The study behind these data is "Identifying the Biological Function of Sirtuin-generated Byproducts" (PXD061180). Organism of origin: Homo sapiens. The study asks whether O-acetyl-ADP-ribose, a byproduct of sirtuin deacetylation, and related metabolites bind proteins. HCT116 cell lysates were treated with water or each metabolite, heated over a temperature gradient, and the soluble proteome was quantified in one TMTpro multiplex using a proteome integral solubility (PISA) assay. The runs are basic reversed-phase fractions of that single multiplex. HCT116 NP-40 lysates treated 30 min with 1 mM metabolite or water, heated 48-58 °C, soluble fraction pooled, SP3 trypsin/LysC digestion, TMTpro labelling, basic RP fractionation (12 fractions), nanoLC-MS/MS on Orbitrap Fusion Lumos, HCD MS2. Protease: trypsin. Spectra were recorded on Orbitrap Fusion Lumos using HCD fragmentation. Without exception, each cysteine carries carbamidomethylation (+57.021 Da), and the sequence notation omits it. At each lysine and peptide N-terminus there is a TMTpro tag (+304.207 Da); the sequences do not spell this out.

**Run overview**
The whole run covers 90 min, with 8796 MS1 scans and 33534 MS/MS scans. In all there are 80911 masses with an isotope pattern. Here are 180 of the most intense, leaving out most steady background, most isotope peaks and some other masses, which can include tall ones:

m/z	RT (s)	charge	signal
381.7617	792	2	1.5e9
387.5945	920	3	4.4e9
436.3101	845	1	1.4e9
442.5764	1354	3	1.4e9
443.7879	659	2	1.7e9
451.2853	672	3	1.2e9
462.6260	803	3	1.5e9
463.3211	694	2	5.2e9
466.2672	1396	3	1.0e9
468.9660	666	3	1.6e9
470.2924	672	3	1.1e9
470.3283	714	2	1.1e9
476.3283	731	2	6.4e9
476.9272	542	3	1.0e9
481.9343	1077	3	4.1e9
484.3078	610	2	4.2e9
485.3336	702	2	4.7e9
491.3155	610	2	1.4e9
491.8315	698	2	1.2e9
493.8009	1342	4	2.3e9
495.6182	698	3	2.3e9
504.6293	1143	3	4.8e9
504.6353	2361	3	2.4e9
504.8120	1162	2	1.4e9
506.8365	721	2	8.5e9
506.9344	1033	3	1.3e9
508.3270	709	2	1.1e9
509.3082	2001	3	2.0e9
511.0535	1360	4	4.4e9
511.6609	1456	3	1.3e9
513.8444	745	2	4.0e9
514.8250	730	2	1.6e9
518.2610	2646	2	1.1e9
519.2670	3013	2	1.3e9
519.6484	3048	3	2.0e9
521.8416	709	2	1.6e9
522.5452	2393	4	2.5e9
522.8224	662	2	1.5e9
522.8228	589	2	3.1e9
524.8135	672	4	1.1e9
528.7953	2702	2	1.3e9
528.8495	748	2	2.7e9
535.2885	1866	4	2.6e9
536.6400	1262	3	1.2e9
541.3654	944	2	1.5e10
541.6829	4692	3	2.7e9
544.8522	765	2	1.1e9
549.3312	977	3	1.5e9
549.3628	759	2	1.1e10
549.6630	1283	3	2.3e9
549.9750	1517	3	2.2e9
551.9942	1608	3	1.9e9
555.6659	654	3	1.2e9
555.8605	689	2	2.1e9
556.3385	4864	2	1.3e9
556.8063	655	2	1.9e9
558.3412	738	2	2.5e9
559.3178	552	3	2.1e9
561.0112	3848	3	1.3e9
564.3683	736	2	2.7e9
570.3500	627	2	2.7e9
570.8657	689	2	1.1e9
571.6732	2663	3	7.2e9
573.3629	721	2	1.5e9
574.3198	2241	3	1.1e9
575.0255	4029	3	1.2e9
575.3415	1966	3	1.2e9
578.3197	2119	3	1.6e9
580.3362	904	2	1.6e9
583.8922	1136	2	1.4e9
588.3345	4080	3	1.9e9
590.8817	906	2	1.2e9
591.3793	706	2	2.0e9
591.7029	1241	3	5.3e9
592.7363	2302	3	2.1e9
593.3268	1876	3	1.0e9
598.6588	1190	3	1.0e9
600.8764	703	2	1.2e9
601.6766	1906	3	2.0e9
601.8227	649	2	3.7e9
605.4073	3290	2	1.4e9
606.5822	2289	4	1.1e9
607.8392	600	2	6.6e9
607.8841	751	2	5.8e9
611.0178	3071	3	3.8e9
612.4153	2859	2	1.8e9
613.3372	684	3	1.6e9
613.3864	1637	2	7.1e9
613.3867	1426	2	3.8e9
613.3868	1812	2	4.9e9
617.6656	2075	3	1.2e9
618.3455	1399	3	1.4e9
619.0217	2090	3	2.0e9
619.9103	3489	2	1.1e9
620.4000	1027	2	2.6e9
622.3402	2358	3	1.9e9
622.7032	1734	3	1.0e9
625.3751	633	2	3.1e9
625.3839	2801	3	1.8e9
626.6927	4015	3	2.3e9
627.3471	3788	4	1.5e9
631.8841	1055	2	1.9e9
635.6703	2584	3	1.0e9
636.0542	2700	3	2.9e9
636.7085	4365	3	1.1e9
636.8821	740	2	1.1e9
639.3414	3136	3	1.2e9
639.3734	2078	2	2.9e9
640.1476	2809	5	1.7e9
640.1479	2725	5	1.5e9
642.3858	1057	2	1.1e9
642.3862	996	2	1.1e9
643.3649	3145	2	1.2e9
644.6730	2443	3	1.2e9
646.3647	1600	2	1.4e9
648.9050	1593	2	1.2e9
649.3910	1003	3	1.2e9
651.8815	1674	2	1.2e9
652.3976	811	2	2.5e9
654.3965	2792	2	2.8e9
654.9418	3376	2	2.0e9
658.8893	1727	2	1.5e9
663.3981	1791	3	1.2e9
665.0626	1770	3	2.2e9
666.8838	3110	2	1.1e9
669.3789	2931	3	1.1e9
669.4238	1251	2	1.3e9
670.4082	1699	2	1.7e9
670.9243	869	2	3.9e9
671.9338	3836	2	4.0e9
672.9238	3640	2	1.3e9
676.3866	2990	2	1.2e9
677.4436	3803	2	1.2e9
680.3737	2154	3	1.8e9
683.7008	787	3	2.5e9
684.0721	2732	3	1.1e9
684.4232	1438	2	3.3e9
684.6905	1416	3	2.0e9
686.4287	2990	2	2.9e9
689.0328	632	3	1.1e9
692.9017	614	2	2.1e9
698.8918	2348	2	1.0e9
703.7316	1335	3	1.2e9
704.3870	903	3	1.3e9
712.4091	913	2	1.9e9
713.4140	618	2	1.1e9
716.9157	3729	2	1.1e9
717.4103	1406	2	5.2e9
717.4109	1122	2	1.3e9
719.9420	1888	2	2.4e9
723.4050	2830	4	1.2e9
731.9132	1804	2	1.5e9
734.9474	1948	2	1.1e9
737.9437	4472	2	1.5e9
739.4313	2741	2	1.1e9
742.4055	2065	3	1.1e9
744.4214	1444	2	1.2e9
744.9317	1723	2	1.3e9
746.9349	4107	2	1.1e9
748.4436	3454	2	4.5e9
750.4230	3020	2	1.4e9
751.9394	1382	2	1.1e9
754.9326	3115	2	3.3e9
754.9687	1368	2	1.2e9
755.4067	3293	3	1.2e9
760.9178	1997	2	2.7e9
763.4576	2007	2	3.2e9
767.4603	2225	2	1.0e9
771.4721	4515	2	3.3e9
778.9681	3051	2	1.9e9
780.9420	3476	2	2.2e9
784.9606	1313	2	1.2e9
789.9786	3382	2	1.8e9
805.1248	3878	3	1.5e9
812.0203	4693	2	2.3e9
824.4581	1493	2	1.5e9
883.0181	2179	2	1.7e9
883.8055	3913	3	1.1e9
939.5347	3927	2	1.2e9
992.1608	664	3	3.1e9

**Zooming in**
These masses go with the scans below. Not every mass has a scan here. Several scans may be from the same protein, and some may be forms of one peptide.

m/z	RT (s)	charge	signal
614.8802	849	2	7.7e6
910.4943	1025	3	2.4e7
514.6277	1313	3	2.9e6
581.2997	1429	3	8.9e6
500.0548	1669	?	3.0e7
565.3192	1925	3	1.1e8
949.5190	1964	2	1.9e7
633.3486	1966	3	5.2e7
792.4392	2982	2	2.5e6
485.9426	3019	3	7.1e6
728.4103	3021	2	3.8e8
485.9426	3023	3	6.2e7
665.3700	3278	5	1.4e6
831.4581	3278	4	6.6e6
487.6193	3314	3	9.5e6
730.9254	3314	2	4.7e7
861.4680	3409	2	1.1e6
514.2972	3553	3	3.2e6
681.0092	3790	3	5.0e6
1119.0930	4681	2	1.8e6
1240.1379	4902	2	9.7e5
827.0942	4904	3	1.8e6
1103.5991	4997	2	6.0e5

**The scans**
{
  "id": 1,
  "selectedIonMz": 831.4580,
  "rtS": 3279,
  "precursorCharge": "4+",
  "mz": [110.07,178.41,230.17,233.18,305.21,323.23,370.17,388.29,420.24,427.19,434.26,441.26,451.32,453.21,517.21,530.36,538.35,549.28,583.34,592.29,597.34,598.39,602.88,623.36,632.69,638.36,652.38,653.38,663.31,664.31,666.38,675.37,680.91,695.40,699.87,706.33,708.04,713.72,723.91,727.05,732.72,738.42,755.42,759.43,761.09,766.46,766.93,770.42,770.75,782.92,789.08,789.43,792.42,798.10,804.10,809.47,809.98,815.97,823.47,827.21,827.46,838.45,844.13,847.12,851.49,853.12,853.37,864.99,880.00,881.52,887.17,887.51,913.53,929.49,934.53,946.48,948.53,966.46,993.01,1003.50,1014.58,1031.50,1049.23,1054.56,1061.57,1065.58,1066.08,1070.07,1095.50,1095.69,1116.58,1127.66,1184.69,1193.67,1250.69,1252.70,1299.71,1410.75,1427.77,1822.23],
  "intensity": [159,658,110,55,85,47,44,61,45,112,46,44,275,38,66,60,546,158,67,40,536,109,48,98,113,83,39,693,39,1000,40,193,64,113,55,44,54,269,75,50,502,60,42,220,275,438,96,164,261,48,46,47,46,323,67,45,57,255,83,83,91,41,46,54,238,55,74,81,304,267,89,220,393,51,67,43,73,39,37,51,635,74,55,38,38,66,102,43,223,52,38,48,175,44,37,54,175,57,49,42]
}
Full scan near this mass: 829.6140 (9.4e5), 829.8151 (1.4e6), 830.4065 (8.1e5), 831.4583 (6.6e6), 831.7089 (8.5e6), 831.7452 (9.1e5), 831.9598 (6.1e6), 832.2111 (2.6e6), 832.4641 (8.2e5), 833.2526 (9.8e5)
Annotated peaks: 451.32 -> y1; 538.35 -> y2; 653.38 -> y3; 766.46 -> y4; 913.53 -> y5; 1014.58 -> y6; 1127.66 -> y7; 1184.69 -> y8; 1299.71 -> y9; 1427.77 -> y10; 782.92 -> y11²⁺; 1065.58 -> y18²⁺; 887.17 -> y20³⁺; 434.26 -> b1; 549.28 -> b2; 664.31 -> b3; 1193.67 -> b5; 597.34 -> b5²⁺; 695.40 -> b7²⁺; 723.91 -> b8²⁺; 759.43 -> b9²⁺; 815.97 -> b10²⁺; 851.49 -> b11²⁺; 880.00 -> b12²⁺; 948.53 -> b13²⁺; 632.69 -> b13³⁺; 675.37 -> b14³⁺; 1070.07 -> b15²⁺; 713.72 -> b15³⁺; 732.72 -> b16³⁺; 770.42 -> b17³⁺; 804.10 -> b18³⁺; 853.12 -> b19³⁺; 1410.75 -> y10-NH3; 1061.57 -> b15-NH3²⁺; 827.21 -> parent-NH3⁴⁺; 530.36 -> int(PK); 110.07 -> Imm-H; 305.21 -> cleaved tag; 770.75 -> b17³⁺ iso1; 827.46 -> parent-NH3⁴⁺ iso1; 887.51 -> y20³⁺ iso1; 1066.08 -> y18²⁺ iso1
Putative peptide: EDDPKPVGALAGHQDGITFIDSK
Posterior probability: 99%
Could also be: none found
From: DDB1- and CUL4-associated factor 11 (DCAF11, Q8TEB1)

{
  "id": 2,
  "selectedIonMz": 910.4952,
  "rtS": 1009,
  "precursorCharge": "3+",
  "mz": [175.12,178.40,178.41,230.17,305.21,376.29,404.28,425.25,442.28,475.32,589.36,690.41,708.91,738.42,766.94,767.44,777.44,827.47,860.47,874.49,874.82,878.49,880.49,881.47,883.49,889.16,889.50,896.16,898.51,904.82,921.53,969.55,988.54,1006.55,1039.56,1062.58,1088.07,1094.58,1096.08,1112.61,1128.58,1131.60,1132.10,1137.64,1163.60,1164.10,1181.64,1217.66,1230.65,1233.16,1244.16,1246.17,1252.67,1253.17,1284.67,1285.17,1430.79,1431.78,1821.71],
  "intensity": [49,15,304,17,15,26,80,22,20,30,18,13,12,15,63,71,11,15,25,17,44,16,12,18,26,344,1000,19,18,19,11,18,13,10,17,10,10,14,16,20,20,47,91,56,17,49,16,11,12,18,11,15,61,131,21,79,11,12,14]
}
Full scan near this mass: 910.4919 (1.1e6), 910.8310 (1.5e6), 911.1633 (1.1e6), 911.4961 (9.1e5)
Annotated peaks: 175.12 -> y1; 442.28 -> y4; 827.47 -> y9; 898.51 -> y10; 969.55 -> y11; 1137.64 -> y13; 738.42 -> y16²⁺; 1163.60 -> y24²⁺; 404.28 -> b1; 475.32 -> b2; 589.36 -> b3; 690.41 -> b4; 777.44 -> b5; 878.49 -> b6; 1006.55 -> b7; 425.25 -> y4-NH3; 1131.60 -> y24-CH4SO²⁺; 988.54 -> b7-H2O; 376.29 -> a1; 889.16 -> parent-CH4SO³⁺; 904.82 -> parent-NH3³⁺; 305.21 -> cleaved tag; 889.50 -> parent-CH4SO³⁺ iso1; 1132.10 -> y24-CH4SO²⁺ iso1
Putative peptide: VANTSTQTM[Oxidation]GPR[Dimethyl]PAAAAAAATPAVR
Posterior probability: 85%
Could also be: none of these (15%)
From: Polyadenylate-binding protein 1 (PABPC1, P11940)

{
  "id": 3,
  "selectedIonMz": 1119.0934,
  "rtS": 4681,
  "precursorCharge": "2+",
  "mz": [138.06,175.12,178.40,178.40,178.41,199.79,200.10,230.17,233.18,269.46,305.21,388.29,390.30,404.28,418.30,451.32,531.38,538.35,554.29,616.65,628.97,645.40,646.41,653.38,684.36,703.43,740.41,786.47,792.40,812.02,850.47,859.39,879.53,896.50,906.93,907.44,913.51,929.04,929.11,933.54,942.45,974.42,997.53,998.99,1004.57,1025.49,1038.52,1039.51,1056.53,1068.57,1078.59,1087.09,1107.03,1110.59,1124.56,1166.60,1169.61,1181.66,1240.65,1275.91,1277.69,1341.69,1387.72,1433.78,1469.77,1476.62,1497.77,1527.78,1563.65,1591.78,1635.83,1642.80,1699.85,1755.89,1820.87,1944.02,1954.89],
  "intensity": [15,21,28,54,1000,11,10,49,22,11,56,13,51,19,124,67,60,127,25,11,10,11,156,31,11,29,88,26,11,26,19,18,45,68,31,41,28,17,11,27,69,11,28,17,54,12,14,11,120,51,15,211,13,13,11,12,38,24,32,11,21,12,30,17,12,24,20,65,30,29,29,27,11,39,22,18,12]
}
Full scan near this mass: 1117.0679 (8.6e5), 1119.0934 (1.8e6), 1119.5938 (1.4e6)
Annotated peaks: 451.32 -> y1; 538.35 -> y2; 653.38 -> y3; 740.41 -> y4; 896.50 -> y6; 1056.53 -> y7; 1169.61 -> y8; 1240.65 -> y9; 1387.72 -> y10; 1591.78 -> y12; 418.30 -> b1; 531.38 -> b2; 646.41 -> b3; 703.43 -> b4; 850.47 -> b5; 997.53 -> b6; 1068.57 -> b7; 1181.66 -> b8; 1341.69 -> b9; 1497.77 -> b11; 1699.85 -> b13; 1038.52 -> y7-H2O; 1039.51 -> y7-NH3; 1527.78 -> y12-CH4SO; 1642.80 -> y13-CH4SO; 1755.89 -> y14-CH4SO; 786.47 -> b5-CH4SO; 933.54 -> b6-CH4SO; 1004.57 -> b7-CH4SO; 1277.69 -> b9-CH4SO; 1433.78 -> b11-CH4SO; 1635.83 -> b13-CH4SO; 390.30 -> a1; 1087.09 -> parent-CH4SO²⁺; 1110.59 -> parent-NH3²⁺; 305.21 -> cleaved tag
Putative peptide: ILDGM[Oxidation]FAICGVSDSK
Posterior probability: 99%
Could also be: none found
From: Histidine--tRNA ligase, cytoplasmic (HARS1, P12081)

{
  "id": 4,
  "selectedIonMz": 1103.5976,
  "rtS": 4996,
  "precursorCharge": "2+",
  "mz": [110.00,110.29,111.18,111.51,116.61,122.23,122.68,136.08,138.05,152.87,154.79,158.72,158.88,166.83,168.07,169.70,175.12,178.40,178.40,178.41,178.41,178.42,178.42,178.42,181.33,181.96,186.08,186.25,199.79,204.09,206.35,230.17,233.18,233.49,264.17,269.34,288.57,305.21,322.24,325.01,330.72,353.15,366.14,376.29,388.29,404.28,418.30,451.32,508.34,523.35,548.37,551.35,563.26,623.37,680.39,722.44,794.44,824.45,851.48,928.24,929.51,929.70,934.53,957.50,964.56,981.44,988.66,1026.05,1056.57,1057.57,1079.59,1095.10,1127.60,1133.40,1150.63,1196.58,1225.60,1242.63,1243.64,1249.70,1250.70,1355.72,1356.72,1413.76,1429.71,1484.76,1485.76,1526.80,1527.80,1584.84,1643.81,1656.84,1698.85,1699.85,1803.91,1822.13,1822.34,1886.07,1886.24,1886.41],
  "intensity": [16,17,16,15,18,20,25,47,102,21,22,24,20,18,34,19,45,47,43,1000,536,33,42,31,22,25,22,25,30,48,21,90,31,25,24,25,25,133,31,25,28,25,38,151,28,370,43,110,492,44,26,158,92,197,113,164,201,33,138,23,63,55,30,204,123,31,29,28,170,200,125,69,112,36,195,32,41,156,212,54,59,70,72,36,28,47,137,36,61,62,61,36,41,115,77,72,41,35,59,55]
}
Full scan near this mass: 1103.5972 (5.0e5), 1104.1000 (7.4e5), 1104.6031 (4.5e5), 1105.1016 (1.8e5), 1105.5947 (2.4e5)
Annotated peaks: 451.32 -> y1; 508.34 -> y2; 623.37 -> y3; 722.44 -> y4; 851.48 -> y5; 964.56 -> y6; 1079.59 -> y7; 1150.63 -> y8; 1249.70 -> y9; 1526.80 -> y11; 404.28 -> b1; 551.35 -> b2; 680.39 -> b3; 794.44 -> b4; 957.50 -> b5; 1056.57 -> b6; 1127.60 -> b7; 1242.63 -> b8; 1355.72 -> b9; 1484.76 -> b10; 1698.85 -> b12; 1225.60 -> b8-NH3; 376.29 -> a1; 523.35 -> a2; 929.51 -> a5; 1095.10 -> parent-NH3²⁺; 136.08 -> Imm-Y; 305.21 -> cleaved tag; 1057.57 -> b6 iso1; 1243.64 -> b8 iso1; 1250.70 -> y9 iso1; 1356.72 -> b9 iso1; 1527.80 -> y11 iso1
Putative peptide: VFENYVADIEVDGK
Posterior probability: 99%
Could also be: none found
From: Transforming protein RhoA (RHOA, P61586) (or a close relative)

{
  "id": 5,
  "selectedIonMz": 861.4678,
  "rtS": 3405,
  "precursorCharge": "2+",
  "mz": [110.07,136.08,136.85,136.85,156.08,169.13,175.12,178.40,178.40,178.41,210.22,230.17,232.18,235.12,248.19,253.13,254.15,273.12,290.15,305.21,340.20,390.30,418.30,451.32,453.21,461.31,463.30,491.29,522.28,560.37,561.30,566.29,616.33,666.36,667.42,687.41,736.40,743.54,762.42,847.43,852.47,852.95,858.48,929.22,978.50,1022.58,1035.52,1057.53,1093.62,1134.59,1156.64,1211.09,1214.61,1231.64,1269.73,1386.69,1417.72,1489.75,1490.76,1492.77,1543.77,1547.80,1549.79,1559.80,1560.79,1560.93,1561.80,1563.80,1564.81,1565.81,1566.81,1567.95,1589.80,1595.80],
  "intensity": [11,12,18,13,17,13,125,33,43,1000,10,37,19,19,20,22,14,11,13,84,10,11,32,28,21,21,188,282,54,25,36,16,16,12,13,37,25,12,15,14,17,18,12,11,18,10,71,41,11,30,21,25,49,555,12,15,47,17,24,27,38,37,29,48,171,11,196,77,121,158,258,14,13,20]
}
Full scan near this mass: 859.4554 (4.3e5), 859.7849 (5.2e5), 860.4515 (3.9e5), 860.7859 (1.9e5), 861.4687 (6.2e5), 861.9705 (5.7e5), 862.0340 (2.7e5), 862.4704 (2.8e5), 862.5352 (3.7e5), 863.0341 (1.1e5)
Annotated peaks: 175.12 -> y1; 290.15 -> y2; 453.21 -> y3; 566.29 -> y4; 736.40 -> y6; 978.50 -> y8; 1035.52 -> y9; 1134.59 -> y10; 1231.64 -> y11; 616.33 -> y11²⁺; 491.29 -> b1; 687.41 -> b3; 858.48 -> b5; 1156.64 -> b8; 1269.73 -> b9; 273.12 -> y2-NH3; 847.43 -> y7-NH3; 1214.61 -> y11-NH3; 463.30 -> a1; 852.95 -> parent-NH3²⁺; 254.15 -> int(PVG); 136.08 -> Imm-Y; 305.21 -> cleaved tag
Putative peptide: WPVGNQGLLYDR
Posterior probability: 99%
Could also be: none found
From: Molybdenum cofactor sulfurase (MOCOS, Q96EN8)

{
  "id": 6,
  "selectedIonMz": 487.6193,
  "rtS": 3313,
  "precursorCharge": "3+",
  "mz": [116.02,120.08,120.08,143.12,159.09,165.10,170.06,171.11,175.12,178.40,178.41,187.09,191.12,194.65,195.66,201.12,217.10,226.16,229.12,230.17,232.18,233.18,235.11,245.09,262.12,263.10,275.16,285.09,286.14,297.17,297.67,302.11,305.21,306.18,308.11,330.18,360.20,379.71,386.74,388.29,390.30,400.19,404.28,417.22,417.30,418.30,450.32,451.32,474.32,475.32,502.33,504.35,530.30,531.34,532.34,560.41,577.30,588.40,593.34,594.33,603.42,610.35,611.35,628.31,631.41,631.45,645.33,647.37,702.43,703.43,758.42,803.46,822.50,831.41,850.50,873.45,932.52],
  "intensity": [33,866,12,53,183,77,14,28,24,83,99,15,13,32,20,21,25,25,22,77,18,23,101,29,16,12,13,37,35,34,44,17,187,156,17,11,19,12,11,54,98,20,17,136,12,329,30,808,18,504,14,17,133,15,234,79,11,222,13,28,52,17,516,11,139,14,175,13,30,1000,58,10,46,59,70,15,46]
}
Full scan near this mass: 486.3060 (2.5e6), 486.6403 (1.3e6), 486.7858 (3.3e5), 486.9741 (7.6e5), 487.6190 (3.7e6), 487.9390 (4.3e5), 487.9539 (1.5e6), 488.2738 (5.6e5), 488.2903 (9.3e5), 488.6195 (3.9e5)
Annotated peaks: 451.32 -> y1; 226.16 -> y1²⁺; 611.35 -> y2; 306.18 -> y2²⁺; 758.42 -> y3; 379.71 -> y3²⁺; 873.45 -> y4; 418.30 -> b1; 475.32 -> b2; 588.40 -> b3; 703.43 -> b4; 850.50 -> b5; 593.34 -> y2-H2O; 594.33 -> y2-NH3; 297.67 -> y2-NH3²⁺; 390.30 -> a1; 560.41 -> a3; 822.50 -> a5; 143.12 -> int(GL-CO); 171.11 -> int(GL); 201.12 -> int(LD-CO); 229.12 -> int(LD); 235.11 -> int(DF-CO); 263.10 -> int(DF); 286.14 -> int(GLD); 308.11 -> int(FC); 120.08 -> Imm-F; 305.21 -> cleaved tag
Putative peptide: IGLDFCK
Posterior probability: 99%
Could also be: none found
From: ATP-dependent RNA helicase DDX3X (DDX3X, O00571) (or a close relative)

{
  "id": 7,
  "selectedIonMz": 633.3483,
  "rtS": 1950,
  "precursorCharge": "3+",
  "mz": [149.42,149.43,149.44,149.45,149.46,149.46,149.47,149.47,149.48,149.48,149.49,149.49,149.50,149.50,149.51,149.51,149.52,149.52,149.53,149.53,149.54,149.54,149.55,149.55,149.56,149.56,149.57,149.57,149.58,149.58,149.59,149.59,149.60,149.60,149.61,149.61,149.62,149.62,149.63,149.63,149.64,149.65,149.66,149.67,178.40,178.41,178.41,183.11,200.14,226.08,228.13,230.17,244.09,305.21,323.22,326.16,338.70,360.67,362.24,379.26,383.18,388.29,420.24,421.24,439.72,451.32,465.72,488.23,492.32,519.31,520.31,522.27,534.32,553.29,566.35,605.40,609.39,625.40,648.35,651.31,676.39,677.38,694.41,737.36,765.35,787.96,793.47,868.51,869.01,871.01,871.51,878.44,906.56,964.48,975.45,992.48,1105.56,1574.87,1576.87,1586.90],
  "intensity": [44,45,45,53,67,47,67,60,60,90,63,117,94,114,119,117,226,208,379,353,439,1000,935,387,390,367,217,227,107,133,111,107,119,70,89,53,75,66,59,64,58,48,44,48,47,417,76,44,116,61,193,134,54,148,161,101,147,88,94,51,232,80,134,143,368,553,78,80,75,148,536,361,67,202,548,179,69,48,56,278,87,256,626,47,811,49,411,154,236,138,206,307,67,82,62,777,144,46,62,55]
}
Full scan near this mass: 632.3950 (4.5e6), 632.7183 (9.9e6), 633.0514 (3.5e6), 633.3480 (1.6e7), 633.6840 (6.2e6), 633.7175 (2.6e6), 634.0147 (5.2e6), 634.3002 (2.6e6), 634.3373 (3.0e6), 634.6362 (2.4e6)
Annotated peaks: 451.32 -> y1; 566.35 -> y2; 694.41 -> y3; 793.47 -> y4; 906.56 -> y5; 362.24 -> b1; 522.27 -> b2; 651.31 -> b3; 765.35 -> b4; 878.44 -> b5; 992.48 -> b6; 1105.56 -> b7; 676.39 -> y3-H2O; 677.38 -> y3-NH3; 338.70 -> y3-H2O²⁺; 975.45 -> b6-NH3; 737.36 -> a4; 964.48 -> a6; 305.21 -> cleaved tag
Putative peptide: GCENLNIVQDK
Posterior probability: 99%
Could also be: none found
From: FMR1-interacting protein NUFIP2 (NUFIP2, Q7Z417)

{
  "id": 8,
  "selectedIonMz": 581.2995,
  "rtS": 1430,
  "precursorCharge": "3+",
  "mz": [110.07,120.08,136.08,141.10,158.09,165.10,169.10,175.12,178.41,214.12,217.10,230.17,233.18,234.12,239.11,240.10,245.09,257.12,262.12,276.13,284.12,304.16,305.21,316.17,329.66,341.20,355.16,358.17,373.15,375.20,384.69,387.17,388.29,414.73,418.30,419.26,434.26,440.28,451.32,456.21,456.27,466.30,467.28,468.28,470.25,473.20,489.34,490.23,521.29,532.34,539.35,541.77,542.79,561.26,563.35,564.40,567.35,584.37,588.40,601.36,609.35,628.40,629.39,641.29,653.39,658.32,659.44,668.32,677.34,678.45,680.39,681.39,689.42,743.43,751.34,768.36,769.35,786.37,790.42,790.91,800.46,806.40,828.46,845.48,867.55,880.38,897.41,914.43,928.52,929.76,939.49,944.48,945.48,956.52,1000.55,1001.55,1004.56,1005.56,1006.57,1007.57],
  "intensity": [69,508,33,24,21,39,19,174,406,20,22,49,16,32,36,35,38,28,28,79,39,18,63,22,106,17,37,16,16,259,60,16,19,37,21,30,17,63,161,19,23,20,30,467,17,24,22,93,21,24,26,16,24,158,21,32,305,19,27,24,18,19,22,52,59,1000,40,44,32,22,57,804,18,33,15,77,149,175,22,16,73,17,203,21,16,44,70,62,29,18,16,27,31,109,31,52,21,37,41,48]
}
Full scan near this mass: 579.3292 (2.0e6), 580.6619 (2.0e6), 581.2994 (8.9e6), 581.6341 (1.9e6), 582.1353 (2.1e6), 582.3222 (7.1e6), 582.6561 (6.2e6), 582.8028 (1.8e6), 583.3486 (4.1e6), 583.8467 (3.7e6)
Annotated peaks: 175.12 -> y1; 304.16 -> y2; 375.20 -> y3; 490.23 -> y4; 561.26 -> y5; 658.32 -> y6; 329.66 -> y6²⁺; 786.37 -> y7; 914.43 -> y8; 468.28 -> b1; 567.35 -> b2; 681.39 -> b3; 828.46 -> b4; 956.52 -> b5; 158.09 -> y1-NH3; 358.17 -> y3-NH3; 473.20 -> y4-NH3; 641.29 -> y6-NH3; 768.36 -> y7-H2O; 769.35 -> y7-NH3; 384.69 -> y7-H2O²⁺; 897.41 -> y8-NH3; 939.49 -> b5-NH3; 440.28 -> a1; 539.35 -> a2; 653.39 -> a3; 800.46 -> a4; 928.52 -> a5; 141.10 -> int(PA-CO); 169.10 -> int(PA); 214.12 -> int(VN); 234.12 -> int(NF-CO); 257.12 -> int(QQ); 262.12 -> int(NF); 276.13 -> int(FQ); 284.12 -> int(PAD); 355.16 -> int(PADA); 120.08 -> Imm-F; 136.08 -> Imm-Y; 305.21 -> cleaved tag
Putative peptide: YVNFQQPADAER
Posterior probability: 99%
Could also be: none found
From: Polyadenylate-binding protein 1 (PABPC1, P11940) (or a close relative)

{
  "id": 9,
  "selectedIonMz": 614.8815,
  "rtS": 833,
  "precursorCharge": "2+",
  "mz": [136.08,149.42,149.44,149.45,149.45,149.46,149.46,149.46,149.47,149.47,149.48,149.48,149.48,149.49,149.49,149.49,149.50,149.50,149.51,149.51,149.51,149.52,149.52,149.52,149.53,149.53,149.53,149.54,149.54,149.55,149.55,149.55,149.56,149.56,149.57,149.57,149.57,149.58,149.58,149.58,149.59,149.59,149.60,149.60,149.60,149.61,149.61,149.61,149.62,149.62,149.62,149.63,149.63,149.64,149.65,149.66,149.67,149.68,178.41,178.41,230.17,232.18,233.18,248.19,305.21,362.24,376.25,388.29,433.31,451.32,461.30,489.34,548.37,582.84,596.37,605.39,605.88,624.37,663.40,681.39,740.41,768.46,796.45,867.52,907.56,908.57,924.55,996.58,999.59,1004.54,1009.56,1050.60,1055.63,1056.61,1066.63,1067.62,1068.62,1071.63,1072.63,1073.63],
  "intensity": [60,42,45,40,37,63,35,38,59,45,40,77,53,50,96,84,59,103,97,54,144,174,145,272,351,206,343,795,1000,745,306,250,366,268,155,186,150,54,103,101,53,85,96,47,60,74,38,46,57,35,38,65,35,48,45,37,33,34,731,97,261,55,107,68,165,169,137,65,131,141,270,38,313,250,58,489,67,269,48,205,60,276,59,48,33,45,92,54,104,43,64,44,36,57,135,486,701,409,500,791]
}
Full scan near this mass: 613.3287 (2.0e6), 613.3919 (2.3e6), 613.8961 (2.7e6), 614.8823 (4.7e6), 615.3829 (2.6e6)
Annotated peaks: -
Putative peptide: no peptide assigned

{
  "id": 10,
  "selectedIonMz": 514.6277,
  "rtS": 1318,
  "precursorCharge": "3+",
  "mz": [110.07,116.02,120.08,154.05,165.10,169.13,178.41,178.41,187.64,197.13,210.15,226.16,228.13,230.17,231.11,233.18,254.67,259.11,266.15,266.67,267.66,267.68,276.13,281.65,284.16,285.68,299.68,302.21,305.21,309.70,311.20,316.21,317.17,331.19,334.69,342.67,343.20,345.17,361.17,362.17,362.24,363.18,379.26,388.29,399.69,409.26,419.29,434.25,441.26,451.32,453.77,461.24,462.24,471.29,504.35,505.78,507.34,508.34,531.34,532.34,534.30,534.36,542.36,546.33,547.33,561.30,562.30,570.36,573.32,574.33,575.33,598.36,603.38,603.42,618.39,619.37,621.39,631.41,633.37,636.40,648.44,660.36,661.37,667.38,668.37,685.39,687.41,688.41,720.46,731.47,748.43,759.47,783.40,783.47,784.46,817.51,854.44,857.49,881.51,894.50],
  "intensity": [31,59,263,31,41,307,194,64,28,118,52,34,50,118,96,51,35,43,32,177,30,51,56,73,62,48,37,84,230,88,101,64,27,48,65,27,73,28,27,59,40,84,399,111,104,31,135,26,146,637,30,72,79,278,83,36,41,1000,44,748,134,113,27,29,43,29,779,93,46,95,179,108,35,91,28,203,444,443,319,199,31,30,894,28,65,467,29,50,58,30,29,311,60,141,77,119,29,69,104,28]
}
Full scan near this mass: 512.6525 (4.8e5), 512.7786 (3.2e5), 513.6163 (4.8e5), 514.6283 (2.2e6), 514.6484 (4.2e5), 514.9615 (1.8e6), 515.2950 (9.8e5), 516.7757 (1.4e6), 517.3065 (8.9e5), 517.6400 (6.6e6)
Annotated peaks: -
Putative peptide: none found

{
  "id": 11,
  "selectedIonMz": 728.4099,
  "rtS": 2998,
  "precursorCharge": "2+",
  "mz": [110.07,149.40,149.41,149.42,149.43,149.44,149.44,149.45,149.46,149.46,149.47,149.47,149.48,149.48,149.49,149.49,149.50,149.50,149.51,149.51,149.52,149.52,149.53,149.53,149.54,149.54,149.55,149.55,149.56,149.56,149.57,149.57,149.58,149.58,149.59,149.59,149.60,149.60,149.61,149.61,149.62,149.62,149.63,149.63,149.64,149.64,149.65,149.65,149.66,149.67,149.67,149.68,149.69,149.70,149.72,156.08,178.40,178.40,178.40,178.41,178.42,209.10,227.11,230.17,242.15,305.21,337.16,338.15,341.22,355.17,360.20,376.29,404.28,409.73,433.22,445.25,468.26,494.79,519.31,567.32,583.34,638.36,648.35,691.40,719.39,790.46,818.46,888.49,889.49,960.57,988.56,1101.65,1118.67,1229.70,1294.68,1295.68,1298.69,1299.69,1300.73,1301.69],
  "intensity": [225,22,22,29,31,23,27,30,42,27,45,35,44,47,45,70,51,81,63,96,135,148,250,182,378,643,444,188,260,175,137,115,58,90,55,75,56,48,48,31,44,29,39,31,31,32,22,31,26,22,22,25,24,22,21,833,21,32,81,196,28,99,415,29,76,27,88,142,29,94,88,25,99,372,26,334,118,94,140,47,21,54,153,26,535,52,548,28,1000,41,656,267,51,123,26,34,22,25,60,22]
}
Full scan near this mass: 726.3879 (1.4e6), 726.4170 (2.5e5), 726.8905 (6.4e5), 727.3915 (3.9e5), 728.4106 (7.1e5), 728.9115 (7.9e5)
Annotated peaks: 156.08 -> y1; 227.11 -> y2; 355.17 -> y3; 468.26 -> y4; 567.32 -> y5; 638.36 -> y6; 404.28 -> b1; 519.31 -> b2; 648.35 -> b3; 719.39 -> b4; 818.46 -> b5; 889.49 -> b6; 988.56 -> b7; 1101.65 -> b8; 1229.70 -> b9; 1300.73 -> b10; 209.10 -> y2-H2O; 337.16 -> y3-H2O; 338.15 -> y3-NH3; 376.29 -> a1; 691.40 -> a4; 790.46 -> a5; 960.57 -> a7; 242.15 -> int(LQ); 341.22 -> int(VLQ); 110.07 -> Imm-H; 305.21 -> cleaved tag
Putative peptide: VDEAVAVLQAH
Posterior probability: 99%
Could also be: none found
From: Polyadenylate-binding protein 1 (PABPC1, P11940) (or a close relative)

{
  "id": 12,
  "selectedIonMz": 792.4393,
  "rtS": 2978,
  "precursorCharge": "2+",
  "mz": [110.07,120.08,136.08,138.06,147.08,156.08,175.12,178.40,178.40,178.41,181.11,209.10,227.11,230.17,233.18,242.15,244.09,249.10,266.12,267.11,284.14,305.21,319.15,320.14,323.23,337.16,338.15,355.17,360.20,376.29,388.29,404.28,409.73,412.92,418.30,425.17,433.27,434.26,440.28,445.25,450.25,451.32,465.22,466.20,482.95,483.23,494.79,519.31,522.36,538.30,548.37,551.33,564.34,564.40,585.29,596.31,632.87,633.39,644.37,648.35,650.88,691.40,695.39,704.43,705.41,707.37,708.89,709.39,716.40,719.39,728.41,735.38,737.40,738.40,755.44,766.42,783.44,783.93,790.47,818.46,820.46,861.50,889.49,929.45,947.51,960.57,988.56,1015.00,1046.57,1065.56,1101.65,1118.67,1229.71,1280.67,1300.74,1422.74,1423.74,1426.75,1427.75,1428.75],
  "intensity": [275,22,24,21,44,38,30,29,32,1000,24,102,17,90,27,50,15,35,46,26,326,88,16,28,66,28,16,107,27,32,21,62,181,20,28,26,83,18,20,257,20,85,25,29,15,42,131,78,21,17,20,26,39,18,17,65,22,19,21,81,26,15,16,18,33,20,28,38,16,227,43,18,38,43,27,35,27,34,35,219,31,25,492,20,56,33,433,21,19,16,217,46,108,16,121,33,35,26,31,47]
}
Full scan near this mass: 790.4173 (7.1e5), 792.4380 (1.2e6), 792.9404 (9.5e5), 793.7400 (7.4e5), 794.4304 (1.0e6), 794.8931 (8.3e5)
Against scan 11, the neutral mass is about 128.06 Da heavier. Shared peaks include scan 11's b3, b4, b5, b6, b7, b8, b9 and b10. Shifted by that mass: that scan's y1 to 284.14 (y2 here), y2 to 355.17 (y3 here), y3 to 483.23 (y4 here), y4 to 596.31 (y5 here), y5 to 695.39 (y6 here).
Annotated peaks: 147.08 -> y1; 284.14 -> y2; 355.17 -> y3; 483.23 -> y4; 596.31 -> y5; 695.39 -> y6; 766.42 -> y7; 1065.56 -> y10; 404.28 -> b1; 519.31 -> b2; 648.35 -> b3; 719.39 -> b4; 818.46 -> b5; 889.49 -> b6; 988.56 -> b7; 1101.65 -> b8; 1229.71 -> b9; 1300.74 -> b10; 266.12 -> y2-H2O; 267.11 -> y2-NH3; 337.16 -> y3-H2O; 338.15 -> y3-NH3; 465.22 -> y4-H2O; 466.20 -> y4-NH3; 376.29 -> a1; 691.40 -> a4; 790.47 -> a5; 861.50 -> a6; 960.57 -> a7; 783.44 -> parent-H2O²⁺; 783.93 -> parent-NH3²⁺; 181.11 -> int(AH-CO); 209.10 -> int(AH); 242.15 -> int(LQ); 450.25 -> int(LQAH); 110.07 -> Imm-H; 305.21 -> cleaved tag
Putative peptide: VDEAVAVLQAHQ
Posterior probability: 99%
Could also be: none found
From: Polyadenylate-binding protein 1 (PABPC1, P11940) (or a close relative)

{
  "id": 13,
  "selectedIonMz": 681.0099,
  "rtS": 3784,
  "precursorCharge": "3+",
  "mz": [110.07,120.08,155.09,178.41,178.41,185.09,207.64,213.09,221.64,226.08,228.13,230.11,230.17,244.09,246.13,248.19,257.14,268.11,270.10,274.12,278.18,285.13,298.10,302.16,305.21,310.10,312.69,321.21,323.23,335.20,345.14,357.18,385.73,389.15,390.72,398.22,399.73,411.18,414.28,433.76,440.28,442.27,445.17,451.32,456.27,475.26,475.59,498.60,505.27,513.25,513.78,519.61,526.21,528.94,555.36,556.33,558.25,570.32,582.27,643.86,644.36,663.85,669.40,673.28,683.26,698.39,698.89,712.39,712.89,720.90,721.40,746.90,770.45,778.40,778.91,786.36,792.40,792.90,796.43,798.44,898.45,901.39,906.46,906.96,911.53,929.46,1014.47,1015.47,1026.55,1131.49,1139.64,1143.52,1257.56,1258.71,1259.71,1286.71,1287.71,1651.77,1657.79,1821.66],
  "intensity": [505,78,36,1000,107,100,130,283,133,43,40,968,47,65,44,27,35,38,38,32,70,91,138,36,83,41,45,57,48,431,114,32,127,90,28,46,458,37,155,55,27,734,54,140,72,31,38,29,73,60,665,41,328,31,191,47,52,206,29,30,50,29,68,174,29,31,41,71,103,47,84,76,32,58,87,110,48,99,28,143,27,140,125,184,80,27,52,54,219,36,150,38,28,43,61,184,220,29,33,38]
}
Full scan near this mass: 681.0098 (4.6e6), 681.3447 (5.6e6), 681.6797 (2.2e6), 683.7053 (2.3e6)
Annotated peaks: 230.11 -> y2; 345.14 -> y3; 1015.47 -> y8; 442.27 -> b1; 221.64 -> b1²⁺; 555.36 -> b2; 278.18 -> b2²⁺; 669.40 -> b3; 335.20 -> b3²⁺; 798.44 -> b4; 399.73 -> b4²⁺; 911.53 -> b5; 456.27 -> b5²⁺; 1026.55 -> b6; 513.78 -> b6²⁺; 1139.64 -> b7; 570.32 -> b7²⁺; 1286.71 -> b8; 643.86 -> b8²⁺; 712.39 -> b9²⁺; 792.40 -> b10²⁺; 906.46 -> b12²⁺; 213.09 -> y2-NH3; 390.72 -> b4-H2O²⁺; 505.27 -> b6-NH3²⁺; 414.28 -> a1; 770.45 -> a4; 1258.71 -> a8; 226.08 -> int(NE-H2O); 228.13 -> int(LN); 244.09 -> int(NE); 246.13 -> int(CI-CO); 257.14 -> int(FH-CO); 270.10 -> int(HC-CO); 274.12 -> int(CI); 285.13 -> int(FH); 298.10 -> int(HC); 357.18 -> int(LNE); 389.15 -> int(CID); 398.22 -> int(LFH); 411.18 -> int(HCI); 445.17 -> int(FHC); 513.25 -> int(DLFH); 526.21 -> int(HCID); 558.25 -> int(LFHC); 110.07 -> Imm-H; 120.08 -> Imm-F; 305.21 -> cleaved tag; 712.89 -> b9²⁺ iso1; 906.96 -> b12²⁺ iso1; 1259.71 -> a8 iso1; 1287.71 -> b8 iso1
Putative peptide: HLNEIDLFHCIDPN
Posterior probability: 99%
Could also be: none found
From: Prostaglandin E synthase 3 (PTGES3, Q15185)

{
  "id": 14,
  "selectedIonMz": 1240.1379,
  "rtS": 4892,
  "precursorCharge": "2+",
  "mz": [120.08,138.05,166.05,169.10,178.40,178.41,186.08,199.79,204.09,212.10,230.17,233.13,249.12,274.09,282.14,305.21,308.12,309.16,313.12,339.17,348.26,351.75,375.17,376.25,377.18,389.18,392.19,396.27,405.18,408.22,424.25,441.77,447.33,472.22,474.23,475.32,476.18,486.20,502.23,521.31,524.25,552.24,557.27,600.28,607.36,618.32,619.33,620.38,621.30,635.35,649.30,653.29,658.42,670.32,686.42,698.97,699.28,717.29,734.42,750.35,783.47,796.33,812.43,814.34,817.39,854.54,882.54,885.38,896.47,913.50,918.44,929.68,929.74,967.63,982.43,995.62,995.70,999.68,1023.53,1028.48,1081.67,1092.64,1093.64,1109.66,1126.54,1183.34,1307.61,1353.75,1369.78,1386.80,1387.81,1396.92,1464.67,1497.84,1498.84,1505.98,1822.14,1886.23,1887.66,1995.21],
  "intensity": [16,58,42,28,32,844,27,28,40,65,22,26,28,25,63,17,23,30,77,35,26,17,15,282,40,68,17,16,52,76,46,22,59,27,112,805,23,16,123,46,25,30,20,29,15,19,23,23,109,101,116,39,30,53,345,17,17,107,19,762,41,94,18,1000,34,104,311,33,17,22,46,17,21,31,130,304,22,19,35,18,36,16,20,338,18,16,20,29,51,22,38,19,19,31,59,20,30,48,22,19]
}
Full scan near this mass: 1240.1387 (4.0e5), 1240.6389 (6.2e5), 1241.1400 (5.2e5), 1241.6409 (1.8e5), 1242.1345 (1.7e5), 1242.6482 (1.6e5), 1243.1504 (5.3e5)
Annotated peaks: 166.05 -> y1; 313.12 -> y2; 476.18 -> y3; 717.29 -> y6; 814.34 -> y7; 885.38 -> y8; 982.43 -> y9; 376.25 -> b1; 475.32 -> b2; 686.42 -> b4; 783.47 -> b5; 882.54 -> b6; 995.62 -> b7; 1109.66 -> b8; 1369.78 -> b10; 1497.84 -> b11; 249.12 -> y2-CH4SO; 653.29 -> y6-CH4SO; 699.28 -> y6-H2O; 750.35 -> y7-CH4SO; 796.33 -> y7-H2O; 918.44 -> y9-CH4SO; 1092.64 -> b8-NH3; 348.26 -> a1; 447.33 -> a2; 658.42 -> a4; 854.54 -> a6; 967.63 -> a7; 1081.67 -> a8; 169.10 -> int(PA); 212.10 -> int(PN); 282.14 -> int(PPS); 308.12 -> int(SGY); 309.16 -> int(PNP); 339.17 -> int(PPSG); 375.17 -> int(NPY); 389.18 -> int(PYQ); 405.18 -> int(PSGY); 408.22 -> int(VPNP); 424.25 -> int(NPVI); 502.23 -> int(PPSGY); 521.31 -> int(PNPVI); 552.24 -> int(PSGYF); 557.27 -> int(PYQPA); 635.35 -> int(PNPVIN); 649.30 -> int(PPSGYF); 120.08 -> Imm-F; 305.21 -> cleaved tag; 1093.64 -> b8-NH3 iso1
Putative peptide: AVPNPVINPYQPAPPSGYFM[Oxidation]
Posterior probability: 99%
Could also be: none found
From: Polyadenylate-binding protein 1 (PABPC1, P11940)

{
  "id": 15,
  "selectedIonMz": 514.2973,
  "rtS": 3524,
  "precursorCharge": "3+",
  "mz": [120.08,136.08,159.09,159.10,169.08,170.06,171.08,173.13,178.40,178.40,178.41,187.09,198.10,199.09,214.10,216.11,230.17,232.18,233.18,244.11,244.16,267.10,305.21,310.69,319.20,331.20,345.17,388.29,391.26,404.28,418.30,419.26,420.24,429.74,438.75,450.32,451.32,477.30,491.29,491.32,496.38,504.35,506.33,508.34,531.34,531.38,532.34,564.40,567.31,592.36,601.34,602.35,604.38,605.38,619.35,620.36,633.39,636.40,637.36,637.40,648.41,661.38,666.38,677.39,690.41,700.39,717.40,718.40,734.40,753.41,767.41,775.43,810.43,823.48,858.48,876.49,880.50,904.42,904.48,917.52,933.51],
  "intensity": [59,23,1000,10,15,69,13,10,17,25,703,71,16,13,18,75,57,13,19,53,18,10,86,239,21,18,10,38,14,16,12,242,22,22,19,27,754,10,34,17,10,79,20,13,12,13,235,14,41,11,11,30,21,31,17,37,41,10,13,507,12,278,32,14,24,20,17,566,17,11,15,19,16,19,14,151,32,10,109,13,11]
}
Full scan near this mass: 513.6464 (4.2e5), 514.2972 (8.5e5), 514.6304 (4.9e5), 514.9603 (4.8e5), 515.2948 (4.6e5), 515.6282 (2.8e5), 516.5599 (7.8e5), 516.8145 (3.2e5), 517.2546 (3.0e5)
Annotated peaks: 451.32 -> y1; 637.40 -> y2; 319.20 -> y2²⁺; 823.48 -> y3; 880.50 -> y4; 419.26 -> b1; 532.34 -> b2; 661.38 -> b3; 718.40 -> b4; 904.48 -> b5; 310.69 -> y2-NH3²⁺; 700.39 -> b4-H2O; 391.26 -> a1; 504.35 -> a2; 633.39 -> a3; 690.41 -> a4; 876.49 -> a5; 216.11 -> int(GW-CO); 244.11 -> int(GW); 159.09 -> Imm-W; 305.21 -> cleaved tag
Putative peptide: NLEGWWK
Posterior probability: 99%
Could also be: none found
From: SH3 and PX domain-containing protein 2B (SH3PXD2B, A1X283)

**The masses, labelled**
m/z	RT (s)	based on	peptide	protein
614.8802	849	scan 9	not assigned	-
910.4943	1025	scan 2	VANTSTQTM[Oxidation]GPR[Dimethyl]PAAAAAAATPAVR	PABPC1
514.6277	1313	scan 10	not assigned	-
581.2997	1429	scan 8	YVNFQQPADAER	PABPC1 (or a close relative)
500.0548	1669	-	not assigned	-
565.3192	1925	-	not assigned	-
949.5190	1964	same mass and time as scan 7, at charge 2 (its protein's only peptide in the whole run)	GCENLNIVQDK	NUFIP2 (rests on one peptide)
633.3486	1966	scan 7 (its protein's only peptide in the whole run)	GCENLNIVQDK	NUFIP2 (rests on one peptide)
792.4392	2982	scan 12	VDEAVAVLQAHQ	PABPC1 (or a close relative)
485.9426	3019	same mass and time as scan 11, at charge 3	VDEAVAVLQAH	PABPC1 (or a close relative)
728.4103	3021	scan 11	VDEAVAVLQAH	PABPC1 (or a close relative)
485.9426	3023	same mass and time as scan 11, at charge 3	VDEAVAVLQAH	PABPC1 (or a close relative)
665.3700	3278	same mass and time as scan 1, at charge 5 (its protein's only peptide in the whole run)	EDDPKPVGALAGHQDGITFIDSK	DCAF11 (rests on one peptide)
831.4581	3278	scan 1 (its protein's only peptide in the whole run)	EDDPKPVGALAGHQDGITFIDSK	DCAF11 (rests on one peptide)
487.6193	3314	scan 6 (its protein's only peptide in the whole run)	IGLDFCK	DDX3X (or a close relative) (rests on one peptide)
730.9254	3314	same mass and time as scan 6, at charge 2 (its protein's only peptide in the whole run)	IGLDFCK	DDX3X (or a close relative) (rests on one peptide)
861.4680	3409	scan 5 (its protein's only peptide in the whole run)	WPVGNQGLLYDR	MOCOS (rests on one peptide)
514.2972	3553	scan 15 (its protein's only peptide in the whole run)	NLEGWWK	SH3PXD2B (rests on one peptide)
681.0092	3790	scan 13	HLNEIDLFHCIDPN	PTGES3
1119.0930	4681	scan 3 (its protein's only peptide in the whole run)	ILDGM[Oxidation]FAICGVSDSK	HARS1 (rests on one peptide)
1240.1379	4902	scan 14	AVPNPVINPYQPAPPSGYFM[Oxidation]	PABPC1
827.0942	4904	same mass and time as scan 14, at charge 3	AVPNPVINPYQPAPPSGYFM[Oxidation]	PABPC1
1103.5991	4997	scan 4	VFENYVADIEVDGK	RHOA (or a close relative)

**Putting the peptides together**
- Scans 2, 8, 11, 12 and 14: 5 peptides of Polyadenylate-binding protein 1 (PABPC1, P11940). These scans cover residues 56-67, 391-410, 482-506 and 607-618 of its 636 residues. 3 of the peptides could also come from a close relative.